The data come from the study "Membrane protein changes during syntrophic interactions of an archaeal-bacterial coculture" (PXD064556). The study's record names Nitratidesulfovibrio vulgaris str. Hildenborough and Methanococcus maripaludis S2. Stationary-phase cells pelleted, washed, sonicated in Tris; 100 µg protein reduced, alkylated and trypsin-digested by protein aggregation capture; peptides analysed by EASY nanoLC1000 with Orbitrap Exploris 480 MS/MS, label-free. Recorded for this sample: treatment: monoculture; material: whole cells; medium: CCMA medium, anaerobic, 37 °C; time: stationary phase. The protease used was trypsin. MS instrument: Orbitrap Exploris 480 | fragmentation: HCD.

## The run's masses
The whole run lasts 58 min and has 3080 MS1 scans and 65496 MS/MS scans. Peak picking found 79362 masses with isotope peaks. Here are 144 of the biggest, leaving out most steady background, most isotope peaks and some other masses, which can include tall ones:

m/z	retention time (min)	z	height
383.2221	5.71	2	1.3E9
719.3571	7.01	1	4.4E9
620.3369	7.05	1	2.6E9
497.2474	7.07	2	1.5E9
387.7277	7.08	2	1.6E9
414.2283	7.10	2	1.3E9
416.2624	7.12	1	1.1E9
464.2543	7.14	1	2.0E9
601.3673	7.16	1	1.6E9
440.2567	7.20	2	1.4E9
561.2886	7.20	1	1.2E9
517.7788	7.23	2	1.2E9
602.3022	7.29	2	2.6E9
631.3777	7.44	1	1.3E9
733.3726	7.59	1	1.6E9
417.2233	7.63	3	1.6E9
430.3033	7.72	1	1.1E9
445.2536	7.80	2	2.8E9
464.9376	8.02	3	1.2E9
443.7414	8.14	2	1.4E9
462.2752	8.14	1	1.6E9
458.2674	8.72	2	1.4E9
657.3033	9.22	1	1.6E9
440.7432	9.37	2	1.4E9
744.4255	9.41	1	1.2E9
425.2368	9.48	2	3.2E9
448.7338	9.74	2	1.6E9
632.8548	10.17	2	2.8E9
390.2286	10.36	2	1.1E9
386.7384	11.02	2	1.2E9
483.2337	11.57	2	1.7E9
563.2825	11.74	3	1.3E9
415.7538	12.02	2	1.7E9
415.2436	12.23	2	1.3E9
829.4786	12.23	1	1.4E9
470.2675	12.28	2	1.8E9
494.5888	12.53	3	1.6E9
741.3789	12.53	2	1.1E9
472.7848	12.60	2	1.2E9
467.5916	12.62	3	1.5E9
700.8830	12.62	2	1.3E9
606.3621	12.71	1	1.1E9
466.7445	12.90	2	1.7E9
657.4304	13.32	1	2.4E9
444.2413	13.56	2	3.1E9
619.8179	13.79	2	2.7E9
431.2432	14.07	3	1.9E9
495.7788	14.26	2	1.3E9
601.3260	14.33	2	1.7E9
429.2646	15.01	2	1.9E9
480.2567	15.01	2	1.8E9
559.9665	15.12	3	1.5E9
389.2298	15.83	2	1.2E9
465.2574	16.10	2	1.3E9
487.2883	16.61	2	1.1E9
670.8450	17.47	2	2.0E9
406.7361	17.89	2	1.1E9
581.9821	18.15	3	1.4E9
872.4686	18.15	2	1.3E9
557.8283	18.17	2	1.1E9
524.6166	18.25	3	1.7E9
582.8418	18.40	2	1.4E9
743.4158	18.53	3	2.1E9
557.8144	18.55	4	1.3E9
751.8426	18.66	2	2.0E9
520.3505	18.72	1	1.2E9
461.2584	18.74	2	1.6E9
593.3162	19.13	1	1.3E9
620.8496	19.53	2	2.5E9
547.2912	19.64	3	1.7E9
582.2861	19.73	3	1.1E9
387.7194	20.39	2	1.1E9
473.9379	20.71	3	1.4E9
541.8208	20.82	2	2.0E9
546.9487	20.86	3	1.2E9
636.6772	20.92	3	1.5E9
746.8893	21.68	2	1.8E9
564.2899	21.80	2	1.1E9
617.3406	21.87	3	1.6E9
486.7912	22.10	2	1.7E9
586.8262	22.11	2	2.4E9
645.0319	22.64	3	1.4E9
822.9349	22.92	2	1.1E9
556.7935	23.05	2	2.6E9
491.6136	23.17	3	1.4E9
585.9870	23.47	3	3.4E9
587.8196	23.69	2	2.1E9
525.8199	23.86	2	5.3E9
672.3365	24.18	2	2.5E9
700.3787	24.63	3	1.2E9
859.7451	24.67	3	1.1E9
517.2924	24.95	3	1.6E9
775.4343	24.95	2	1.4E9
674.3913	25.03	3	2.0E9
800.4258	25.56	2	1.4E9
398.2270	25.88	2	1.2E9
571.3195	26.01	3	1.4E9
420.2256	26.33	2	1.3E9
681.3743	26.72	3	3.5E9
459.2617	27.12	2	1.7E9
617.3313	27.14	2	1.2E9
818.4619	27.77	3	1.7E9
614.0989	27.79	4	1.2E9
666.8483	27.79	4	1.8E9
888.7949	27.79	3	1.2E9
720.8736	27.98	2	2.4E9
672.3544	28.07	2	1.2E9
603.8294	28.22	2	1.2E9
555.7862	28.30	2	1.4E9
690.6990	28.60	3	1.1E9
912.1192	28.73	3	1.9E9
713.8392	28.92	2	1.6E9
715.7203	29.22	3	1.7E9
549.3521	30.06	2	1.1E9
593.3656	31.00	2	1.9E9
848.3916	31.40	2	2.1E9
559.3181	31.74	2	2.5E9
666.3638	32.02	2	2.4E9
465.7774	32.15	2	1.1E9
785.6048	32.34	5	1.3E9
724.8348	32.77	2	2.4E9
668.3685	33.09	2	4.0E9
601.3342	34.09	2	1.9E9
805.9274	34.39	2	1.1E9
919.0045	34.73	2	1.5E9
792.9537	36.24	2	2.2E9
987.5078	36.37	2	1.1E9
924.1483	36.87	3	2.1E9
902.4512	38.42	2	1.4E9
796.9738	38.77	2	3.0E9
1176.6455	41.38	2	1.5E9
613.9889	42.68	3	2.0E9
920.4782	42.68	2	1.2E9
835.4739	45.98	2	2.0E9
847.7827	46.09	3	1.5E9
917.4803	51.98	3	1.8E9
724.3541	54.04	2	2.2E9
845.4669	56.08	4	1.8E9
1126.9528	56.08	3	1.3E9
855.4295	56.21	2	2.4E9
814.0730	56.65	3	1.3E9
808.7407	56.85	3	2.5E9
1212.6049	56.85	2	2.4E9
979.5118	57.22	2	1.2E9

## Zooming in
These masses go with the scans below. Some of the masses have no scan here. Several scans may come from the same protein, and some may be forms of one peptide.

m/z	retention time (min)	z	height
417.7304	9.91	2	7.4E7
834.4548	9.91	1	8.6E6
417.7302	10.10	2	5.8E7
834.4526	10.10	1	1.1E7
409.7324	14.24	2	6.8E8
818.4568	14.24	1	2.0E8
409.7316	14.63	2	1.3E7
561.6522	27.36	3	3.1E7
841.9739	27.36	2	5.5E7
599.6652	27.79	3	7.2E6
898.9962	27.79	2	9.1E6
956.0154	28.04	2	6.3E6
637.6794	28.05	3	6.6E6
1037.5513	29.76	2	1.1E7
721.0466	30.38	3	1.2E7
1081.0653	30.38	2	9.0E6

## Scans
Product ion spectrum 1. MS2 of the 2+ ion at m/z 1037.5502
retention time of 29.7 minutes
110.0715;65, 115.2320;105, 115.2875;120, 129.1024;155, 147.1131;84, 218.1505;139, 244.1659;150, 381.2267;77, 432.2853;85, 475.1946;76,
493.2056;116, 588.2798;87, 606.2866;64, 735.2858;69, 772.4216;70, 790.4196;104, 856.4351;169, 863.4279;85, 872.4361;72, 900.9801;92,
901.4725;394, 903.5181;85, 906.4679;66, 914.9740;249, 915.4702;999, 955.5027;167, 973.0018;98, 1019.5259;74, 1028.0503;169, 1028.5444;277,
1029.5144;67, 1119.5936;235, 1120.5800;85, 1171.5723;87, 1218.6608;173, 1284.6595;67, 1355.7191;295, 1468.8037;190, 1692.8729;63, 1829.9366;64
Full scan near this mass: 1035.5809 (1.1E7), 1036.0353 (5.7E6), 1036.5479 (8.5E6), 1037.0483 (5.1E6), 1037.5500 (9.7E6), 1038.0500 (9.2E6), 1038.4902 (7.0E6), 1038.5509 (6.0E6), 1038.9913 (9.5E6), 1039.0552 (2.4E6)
Assignment: YNNTILHVTDLTGAETIAK, firm, 99%
Protein: Small ribosomal subunit protein uS11 (rps11, Q6LXM9)
Peak identities: 110.07 imm. H; 129.10 y1-H2O; 147.11 y1; 218.15 y2; 432.29 y4; 475.19 b4-H2O; 493.21 b4; 588.28 b5-H2O; 606.29 b5; 772.42 y8-H2O; 856.44 b7; 863.43 b16-H2O++; 872.44 b16++; 903.52 y9; 955.50 b8; 1028.54 precursor-H2O++; 1119.59 y11; 1171.57 b10; 1218.66 y12; 1284.66 b11; 1355.72 y13; 1468.80 y14

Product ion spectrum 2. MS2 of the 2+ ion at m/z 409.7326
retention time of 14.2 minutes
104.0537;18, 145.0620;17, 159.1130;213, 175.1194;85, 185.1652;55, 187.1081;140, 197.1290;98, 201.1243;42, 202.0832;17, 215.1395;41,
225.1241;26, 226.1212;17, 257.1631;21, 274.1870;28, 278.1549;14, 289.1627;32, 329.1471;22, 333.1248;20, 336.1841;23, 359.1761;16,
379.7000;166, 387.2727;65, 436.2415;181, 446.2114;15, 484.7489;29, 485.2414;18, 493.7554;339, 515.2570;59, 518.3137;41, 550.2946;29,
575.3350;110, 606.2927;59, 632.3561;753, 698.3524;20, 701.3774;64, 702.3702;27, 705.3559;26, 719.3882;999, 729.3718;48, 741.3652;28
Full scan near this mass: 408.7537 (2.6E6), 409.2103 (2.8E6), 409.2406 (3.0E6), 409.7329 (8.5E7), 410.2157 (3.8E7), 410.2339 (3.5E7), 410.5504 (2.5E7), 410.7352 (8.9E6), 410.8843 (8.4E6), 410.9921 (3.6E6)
Assignment: VSGGMIVR, firm, 99%
Protein: Small ribosomal subunit protein uS11 (rps11, Q6LXM9)
Peak identities: 104.05 imm. M; 145.06 int. SG; 159.11 a2; 175.12 y1; 187.11 b2; 202.08 int. SGG; 226.12 b3-H2O; 257.16 y2-NH3; 274.19 y2; 333.12 int. SGGM; 359.18 int. GGMI; 387.27 y3; 518.31 y4; 575.34 y5; 632.36 y6; 701.38 y7-H2O; 719.39 y7

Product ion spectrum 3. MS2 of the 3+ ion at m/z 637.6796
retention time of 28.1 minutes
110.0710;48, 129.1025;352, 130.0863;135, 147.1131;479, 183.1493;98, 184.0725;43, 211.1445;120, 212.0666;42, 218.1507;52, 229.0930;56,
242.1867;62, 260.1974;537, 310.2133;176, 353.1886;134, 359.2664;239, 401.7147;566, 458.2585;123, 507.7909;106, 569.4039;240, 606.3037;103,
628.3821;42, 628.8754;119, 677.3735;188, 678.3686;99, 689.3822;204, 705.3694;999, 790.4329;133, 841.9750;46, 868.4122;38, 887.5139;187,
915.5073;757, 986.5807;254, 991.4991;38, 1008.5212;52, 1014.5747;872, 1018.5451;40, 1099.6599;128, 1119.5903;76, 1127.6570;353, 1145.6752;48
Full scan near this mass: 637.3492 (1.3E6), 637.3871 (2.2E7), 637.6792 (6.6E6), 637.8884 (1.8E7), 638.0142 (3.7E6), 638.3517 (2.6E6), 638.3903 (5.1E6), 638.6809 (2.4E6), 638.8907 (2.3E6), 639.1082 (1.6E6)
Compared with scan 1, this peptide measures about 163.07 Da lighter. The peaks in common include that scan's y1, y2 and y11. Shifted by that mass: that scan's b10 to 1008.52 (b9 here).
Assignment: NNTILHVTDLTGAETIAK, firm, 99%
Protein: Small ribosomal subunit protein uS11 (rps11, Q6LXM9)
Peak identities: 110.07 imm. H; 129.10 y1-H2O; 130.09 y1-NH3; 147.11 y1; 212.07 b2-NH3; 218.15 y2; 229.09 b2; 678.37 y13++; 689.38 y7; 790.43 y8; 841.98 y16++; 991.50 b9-NH3; 1008.52 b9; 1018.55 y10; 1119.59 y11

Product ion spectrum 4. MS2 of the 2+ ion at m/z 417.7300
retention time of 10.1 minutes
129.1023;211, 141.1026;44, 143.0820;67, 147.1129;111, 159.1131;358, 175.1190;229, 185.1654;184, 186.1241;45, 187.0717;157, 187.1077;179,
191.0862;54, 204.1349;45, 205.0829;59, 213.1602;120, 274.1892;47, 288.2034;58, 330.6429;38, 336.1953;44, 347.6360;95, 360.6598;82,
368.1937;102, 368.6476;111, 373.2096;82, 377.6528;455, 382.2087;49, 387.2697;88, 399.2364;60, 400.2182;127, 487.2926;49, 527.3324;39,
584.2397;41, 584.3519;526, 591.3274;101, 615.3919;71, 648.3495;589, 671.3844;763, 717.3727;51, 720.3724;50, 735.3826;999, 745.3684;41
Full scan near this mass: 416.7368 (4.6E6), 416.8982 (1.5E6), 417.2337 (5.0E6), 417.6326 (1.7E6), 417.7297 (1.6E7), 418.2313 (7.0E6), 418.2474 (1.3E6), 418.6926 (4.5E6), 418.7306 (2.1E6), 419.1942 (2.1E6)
Compared with scan 2, this peptide measures about 15.99 Da heavier. Recurring here: scan 2's b2, y1, y2 and y3. Shifted by that mass: scan 2's y5 to 591.33, y6 to 648.35, y7 to 735.38.
Assignment: VSGGM[Oxidation]IVR, firm, 99%
Protein: Small ribosomal subunit protein uS11 (rps11, Q6LXM9)
Peak identities: 159.11 a2; 175.12 y1; 185.17 int. IV-CO; 187.11 b2; 213.16 int. IV; 274.19 y2; 336.20 y7-CH4SO++; 368.19 y7++; 387.27 y3; 527.33 y5-CH4SO; 584.35 y6-CH4SO; 591.33 y5; 648.35 y6; 671.38 y7-CH4SO; 717.37 y7-H2O; 735.38 y7

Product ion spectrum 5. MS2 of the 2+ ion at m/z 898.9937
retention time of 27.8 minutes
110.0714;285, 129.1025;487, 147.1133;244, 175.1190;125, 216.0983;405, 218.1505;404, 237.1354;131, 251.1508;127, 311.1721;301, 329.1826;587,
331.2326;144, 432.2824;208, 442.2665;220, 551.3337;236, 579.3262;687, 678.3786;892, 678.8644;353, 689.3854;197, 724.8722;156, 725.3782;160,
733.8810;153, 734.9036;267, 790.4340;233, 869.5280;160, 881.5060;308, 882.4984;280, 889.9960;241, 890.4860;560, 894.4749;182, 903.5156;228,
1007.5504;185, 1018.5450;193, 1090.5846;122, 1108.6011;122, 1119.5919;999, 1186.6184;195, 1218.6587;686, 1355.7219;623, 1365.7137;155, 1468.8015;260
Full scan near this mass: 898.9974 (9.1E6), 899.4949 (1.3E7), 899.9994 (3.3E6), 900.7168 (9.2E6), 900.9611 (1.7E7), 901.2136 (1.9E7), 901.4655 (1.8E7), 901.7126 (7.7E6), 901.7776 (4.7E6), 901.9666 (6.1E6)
Against scan 3, this peptide measures about 114.04 Da lighter. The peaks in common include that scan's y1, y2, y7, y8, y10 and y11. Shifted by that mass: scan 3's b9 to 894.47 (b8 here).
Assignment: NTILHVTDLTGAETIAK, firm, 99%
Protein: Small ribosomal subunit protein uS11 (rps11, Q6LXM9)
Peak identities: 110.07 imm. H; 129.10 y1-H2O; 147.11 y1; 216.10 b2; 218.15 y2; 237.14 int. HV; 251.15 int. LH; 311.17 b3-H2O; 329.18 b3; 331.23 y3; 432.28 y4; 442.27 b4; 551.33 a5; 579.33 b5; 689.39 y7; 724.87 b14-H2O++; 725.38 b14-H2O++ isotope; 733.88 b14++; 734.90 y14++; 790.43 y8; 890.00 precursor-H2O++; 890.49 precursor-NH3++; 894.47 b8; 903.52 y9; 1007.55 b9; 1018.55 y10; 1090.58 b10-H2O; 1108.60 b10; 1119.59 y11; 1218.66 y12; 1355.72 y13; 1365.71 b13; 1468.80 y14

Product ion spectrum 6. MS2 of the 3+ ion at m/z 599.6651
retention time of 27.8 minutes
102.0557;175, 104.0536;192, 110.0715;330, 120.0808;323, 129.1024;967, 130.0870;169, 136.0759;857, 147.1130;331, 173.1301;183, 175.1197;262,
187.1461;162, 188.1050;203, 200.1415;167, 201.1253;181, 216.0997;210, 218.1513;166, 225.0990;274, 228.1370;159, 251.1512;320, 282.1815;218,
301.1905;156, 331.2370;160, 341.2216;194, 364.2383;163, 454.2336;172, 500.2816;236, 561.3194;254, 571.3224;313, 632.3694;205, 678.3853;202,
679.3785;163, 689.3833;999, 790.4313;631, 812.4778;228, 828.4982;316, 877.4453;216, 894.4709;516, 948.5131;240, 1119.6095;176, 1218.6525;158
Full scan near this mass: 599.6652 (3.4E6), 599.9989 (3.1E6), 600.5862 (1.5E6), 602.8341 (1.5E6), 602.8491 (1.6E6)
Same neutral mass as scan 5, at another charge and at about the same time. The peaks in common include scan 5's b8, y1, y2, y3, y7, y8, y11 and y12.
Assignment: NTILHVTDLTGAETIAK, firm, 99%
Protein: Small ribosomal subunit protein uS11 (rps11, Q6LXM9)
Peak identities: 102.06 imm. E; 110.07 imm. H; 129.10 y1-H2O; 130.09 y1-NH3; 147.11 y1; 188.11 a2; 200.14 y2-H2O; 201.13 y2-NH3; 216.10 b2; 218.15 y2; 251.15 int. LH; 301.19 a3; 331.24 y3; 561.32 y5; 632.37 y6; 678.39 b6; 689.38 y7; 790.43 y8; 877.45 b8-NH3; 894.47 b8; 1119.61 y11; 1218.65 y12

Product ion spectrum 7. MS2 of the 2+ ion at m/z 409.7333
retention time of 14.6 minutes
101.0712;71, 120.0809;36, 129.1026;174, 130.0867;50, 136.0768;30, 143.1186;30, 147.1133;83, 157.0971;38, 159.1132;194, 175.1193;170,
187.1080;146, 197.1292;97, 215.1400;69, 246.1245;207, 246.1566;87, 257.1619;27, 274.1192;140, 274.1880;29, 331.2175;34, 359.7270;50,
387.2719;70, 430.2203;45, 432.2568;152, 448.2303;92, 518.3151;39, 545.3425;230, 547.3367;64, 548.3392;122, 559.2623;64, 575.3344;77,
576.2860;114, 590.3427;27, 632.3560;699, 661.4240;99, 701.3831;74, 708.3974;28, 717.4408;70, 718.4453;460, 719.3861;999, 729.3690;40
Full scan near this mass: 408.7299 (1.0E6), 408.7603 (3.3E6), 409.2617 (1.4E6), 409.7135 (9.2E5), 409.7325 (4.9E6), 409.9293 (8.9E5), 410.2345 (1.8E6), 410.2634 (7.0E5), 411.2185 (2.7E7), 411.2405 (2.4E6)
Same precursor as scan 2 and at about the same time. The peaks in common include scan 2's b2, y1, y2, y3, y4, y5, y6 and y7.
Assignment: VSGGMIVR, firm, 99%
Protein: Small ribosomal subunit protein uS11 (rps11, Q6LXM9)
Peak identities: 159.11 a2; 175.12 y1; 187.11 b2; 257.16 y2-NH3; 274.19 y2; 387.27 y3; 518.32 y4; 575.33 y5; 632.36 y6; 701.38 y7-H2O; 719.39 y7

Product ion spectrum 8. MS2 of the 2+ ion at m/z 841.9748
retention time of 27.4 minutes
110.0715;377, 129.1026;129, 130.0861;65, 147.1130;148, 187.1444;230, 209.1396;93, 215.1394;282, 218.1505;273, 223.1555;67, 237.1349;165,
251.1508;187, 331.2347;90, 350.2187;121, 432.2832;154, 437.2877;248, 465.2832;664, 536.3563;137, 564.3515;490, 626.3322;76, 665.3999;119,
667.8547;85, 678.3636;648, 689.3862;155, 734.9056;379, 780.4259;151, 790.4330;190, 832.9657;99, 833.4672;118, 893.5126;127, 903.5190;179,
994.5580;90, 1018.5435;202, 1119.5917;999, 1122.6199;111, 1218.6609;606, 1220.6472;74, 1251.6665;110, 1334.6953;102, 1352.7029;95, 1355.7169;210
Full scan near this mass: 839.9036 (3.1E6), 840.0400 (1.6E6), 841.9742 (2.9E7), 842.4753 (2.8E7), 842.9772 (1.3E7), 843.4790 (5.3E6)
Relative to scan 5, the neutral mass is about 114.04 Da lighter. Recurring here: that scan's y7, y8, y9, y10, y11, y12, y13 and y14++. Shifted by that mass: scan 5's b3 to 215.14 (b2 here), b5 to 465.28 (b4 here), b8 to 780.43 (b7 here), b9 to 893.51 (b8 here), b10 to 994.56 (b9 here).
Assignment: TILHVTDLTGAETIAK, firm, 99%
Protein: Small ribosomal subunit protein uS11 (rps11, Q6LXM9)
Peak identities: 110.07 imm. H; 129.10 y1-H2O; 130.09 y1-NH3; 147.11 y1; 187.14 a2; 209.14 int. HV-CO; 215.14 b2; 218.15 y2; 223.16 int. LH-CO; 237.13 int. HV; 251.15 int. LH; 331.23 y3; 350.22 int. LHV; 432.28 y4; 437.29 a4; 465.28 b4; 536.36 a5; 564.35 b5; 626.33 b12++; 665.40 b6; 667.85 b13-H2O++; 678.36 y13++; 689.39 y7; 734.91 y14++; 780.43 b7; 790.43 y8; 832.97 precursor-H2O++; 833.47 precursor-H2O++ isotope; 893.51 b8; 903.52 y9; 994.56 b9; 1018.54 y10; 1119.59 y11; 1122.62 b11; 1218.66 y12; 1251.67 b12; 1334.70 b13-H2O; 1352.70 b13; 1355.72 y13

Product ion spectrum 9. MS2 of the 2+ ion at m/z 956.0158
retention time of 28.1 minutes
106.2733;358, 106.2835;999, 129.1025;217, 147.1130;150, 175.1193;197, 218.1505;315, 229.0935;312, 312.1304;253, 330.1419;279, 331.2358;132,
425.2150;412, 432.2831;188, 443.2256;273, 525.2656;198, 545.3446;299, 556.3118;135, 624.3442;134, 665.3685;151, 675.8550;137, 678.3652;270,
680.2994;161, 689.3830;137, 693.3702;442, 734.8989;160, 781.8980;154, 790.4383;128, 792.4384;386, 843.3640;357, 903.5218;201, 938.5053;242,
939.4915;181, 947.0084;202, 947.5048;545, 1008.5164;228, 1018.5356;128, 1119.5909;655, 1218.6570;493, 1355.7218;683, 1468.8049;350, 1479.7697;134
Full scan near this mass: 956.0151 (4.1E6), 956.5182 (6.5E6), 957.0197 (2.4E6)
Same neutral mass as scan 3, in a different charge state and at about the same time. Recurring here: that scan's b9, y1, y2, y7, y8, y10, y11 and y13++.
Assignment: NNTILHVTDLTGAETIAK, firm, 99%
Protein: Small ribosomal subunit protein uS11 (rps11, Q6LXM9)
Peak identities: 129.10 y1-H2O; 147.11 y1; 218.15 y2; 229.09 b2; 312.13 b3-H2O; 330.14 b3; 331.24 y3; 425.22 b4-H2O; 432.28 y4; 443.23 b4; 556.31 b5; 675.86 b13++; 678.37 y13++; 689.38 y7; 693.37 b6; 734.90 y14++; 781.90 b15-H2O++; 790.44 y8; 792.44 b7; 903.52 y9; 947.01 precursor-H2O++; 947.50 precursor-NH3++; 1008.52 b9; 1018.54 y10; 1119.59 y11; 1218.66 y12; 1355.72 y13; 1468.80 y14

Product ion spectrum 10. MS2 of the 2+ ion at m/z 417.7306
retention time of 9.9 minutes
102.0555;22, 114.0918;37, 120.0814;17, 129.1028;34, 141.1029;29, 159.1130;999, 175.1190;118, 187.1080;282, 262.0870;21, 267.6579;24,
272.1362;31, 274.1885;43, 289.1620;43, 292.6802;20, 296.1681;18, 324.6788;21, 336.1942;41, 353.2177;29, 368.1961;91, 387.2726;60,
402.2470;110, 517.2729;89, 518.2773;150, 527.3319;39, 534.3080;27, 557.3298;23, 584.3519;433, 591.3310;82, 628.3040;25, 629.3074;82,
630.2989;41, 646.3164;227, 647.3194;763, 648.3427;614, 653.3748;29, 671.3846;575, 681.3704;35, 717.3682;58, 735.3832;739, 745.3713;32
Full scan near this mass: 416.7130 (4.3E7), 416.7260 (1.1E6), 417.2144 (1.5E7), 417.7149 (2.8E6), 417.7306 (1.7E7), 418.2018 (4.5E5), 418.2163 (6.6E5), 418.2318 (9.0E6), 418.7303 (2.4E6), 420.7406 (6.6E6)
Same precursor as scan 4 and at about the same time. Shared peaks include scan 4's b2, y1, y2, y3, y5, y7 and y7++.
Assignment: VSGGM[Oxidation]IVR, firm, 99%
Protein: Small ribosomal subunit protein uS11 (rps11, Q6LXM9)
Peak identities: 159.11 a2; 175.12 y1; 187.11 b2; 262.09 int. GGM[Oxidation]; 267.66 y4++; 274.19 y2; 292.68 y6-CH4SO++; 296.17 y5++; 324.68 y6++; 336.19 y7-CH4SO++; 368.20 y7++; 387.27 y3; 527.33 y5-CH4SO; 534.31 y4; 584.35 y6-CH4SO; 591.33 y5; 671.38 y7-CH4SO; 717.37 y7-H2O; 735.38 y7

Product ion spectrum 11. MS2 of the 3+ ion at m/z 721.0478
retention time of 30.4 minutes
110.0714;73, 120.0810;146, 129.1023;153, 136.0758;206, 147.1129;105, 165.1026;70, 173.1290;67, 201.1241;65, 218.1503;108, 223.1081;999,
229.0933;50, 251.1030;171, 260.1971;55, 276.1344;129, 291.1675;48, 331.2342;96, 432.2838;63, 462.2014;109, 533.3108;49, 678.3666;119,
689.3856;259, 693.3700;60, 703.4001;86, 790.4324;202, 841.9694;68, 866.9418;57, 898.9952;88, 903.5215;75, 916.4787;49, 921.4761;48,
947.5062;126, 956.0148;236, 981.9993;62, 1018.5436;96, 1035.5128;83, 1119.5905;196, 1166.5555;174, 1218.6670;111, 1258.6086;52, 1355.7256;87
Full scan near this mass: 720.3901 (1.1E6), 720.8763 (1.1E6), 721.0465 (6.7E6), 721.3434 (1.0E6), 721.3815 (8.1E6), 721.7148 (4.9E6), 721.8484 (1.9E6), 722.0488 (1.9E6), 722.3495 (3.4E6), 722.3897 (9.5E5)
Against scan 1, this peptide measures about 87.04 Da heavier. The peaks in common include that scan's y1, y2, y4, y9, y11, y12 and y13. Shifted by that mass: that scan's b10 to 1258.61 (b11 here).
Assignment: SYNNTILHVTDLTGAETIAK, firm, 99%
Protein: Small ribosomal subunit protein uS11 (rps11, Q6LXM9)
Peak identities: 110.07 imm. H; 129.10 y1-H2O; 136.08 imm. Y; 147.11 y1; 201.12 y2-NH3; 218.15 y2; 223.11 a2; 229.09 int. NN; 251.10 b2; 331.23 y3; 432.28 y4; 678.37 y13++; 689.39 y7; 790.43 y8; 841.97 y16++; 899.00 y17++; 903.52 y9; 947.51 y18-NH3++; 956.01 y18++; 1018.54 y10; 1119.59 y11; 1218.67 y12; 1258.61 b11; 1355.73 y13

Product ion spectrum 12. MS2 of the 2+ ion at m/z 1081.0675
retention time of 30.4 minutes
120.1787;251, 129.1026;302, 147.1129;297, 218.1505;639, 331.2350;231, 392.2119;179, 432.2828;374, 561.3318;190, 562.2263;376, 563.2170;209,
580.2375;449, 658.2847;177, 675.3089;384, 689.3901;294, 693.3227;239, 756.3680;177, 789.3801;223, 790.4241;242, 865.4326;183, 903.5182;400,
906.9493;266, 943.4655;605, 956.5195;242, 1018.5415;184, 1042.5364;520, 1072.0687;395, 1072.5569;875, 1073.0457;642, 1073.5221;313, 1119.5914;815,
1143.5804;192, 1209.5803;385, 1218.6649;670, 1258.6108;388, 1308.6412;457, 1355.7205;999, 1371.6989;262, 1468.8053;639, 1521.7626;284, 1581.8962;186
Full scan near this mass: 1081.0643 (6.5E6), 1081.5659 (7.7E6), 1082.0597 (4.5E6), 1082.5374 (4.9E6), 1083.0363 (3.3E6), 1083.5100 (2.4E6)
Same neutral mass as scan 11, at another charge and at about the same time. Shared peaks include that scan's y3, y4, y7, y9, y10, y11, y12 and y13.
Assignment: SYNNTILHVTDLTGAETIAK, firm, 99%
Protein: Small ribosomal subunit protein uS11 (rps11, Q6LXM9)
Peak identities: 129.10 y1-H2O; 147.11 y1; 218.15 y2; 331.24 y3; 432.28 y4; 561.33 y5; 562.23 b5-H2O; 563.22 b5-NH3; 580.24 b5; 675.31 b6-H2O; 689.39 y7; 693.32 b6; 789.38 b7-NH3; 865.43 b16++; 903.52 y9; 906.95 b17-H2O++; 943.47 b8; 1018.54 y10; 1042.54 b9; 1072.56 precursor-NH3++; 1119.59 y11; 1143.58 b10; 1218.66 y12; 1258.61 b11; 1355.72 y13; 1371.70 b12; 1468.81 y14; 1581.90 y15

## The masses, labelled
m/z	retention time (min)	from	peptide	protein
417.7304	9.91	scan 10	VSGGM[Oxidation]IVR	rps11
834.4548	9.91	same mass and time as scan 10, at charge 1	VSGGM[Oxidation]IVR	rps11
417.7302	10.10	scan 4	VSGGM[Oxidation]IVR	rps11
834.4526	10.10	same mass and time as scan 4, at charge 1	VSGGM[Oxidation]IVR	rps11
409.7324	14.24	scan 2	VSGGMIVR	rps11
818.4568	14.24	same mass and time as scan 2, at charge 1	VSGGMIVR	rps11
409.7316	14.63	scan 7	VSGGMIVR	rps11
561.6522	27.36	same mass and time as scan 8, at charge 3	TILHVTDLTGAETIAK	rps11
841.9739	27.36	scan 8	TILHVTDLTGAETIAK	rps11
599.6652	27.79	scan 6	NTILHVTDLTGAETIAK	rps11
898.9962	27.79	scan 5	NTILHVTDLTGAETIAK	rps11
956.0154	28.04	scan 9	NNTILHVTDLTGAETIAK	rps11
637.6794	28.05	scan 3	NNTILHVTDLTGAETIAK	rps11
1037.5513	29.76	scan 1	YNNTILHVTDLTGAETIAK	rps11
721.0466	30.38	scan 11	SYNNTILHVTDLTGAETIAK	rps11
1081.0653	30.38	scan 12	SYNNTILHVTDLTGAETIAK	rps11

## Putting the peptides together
- Scans 1, 2, 3, 4, 5, 6, 7, 8, 9, 10, 11 and 12: 6 peptides of Small ribosomal subunit protein uS11 (rps11, Q6LXM9). These scans cover residues 13-40 of its 124 residues.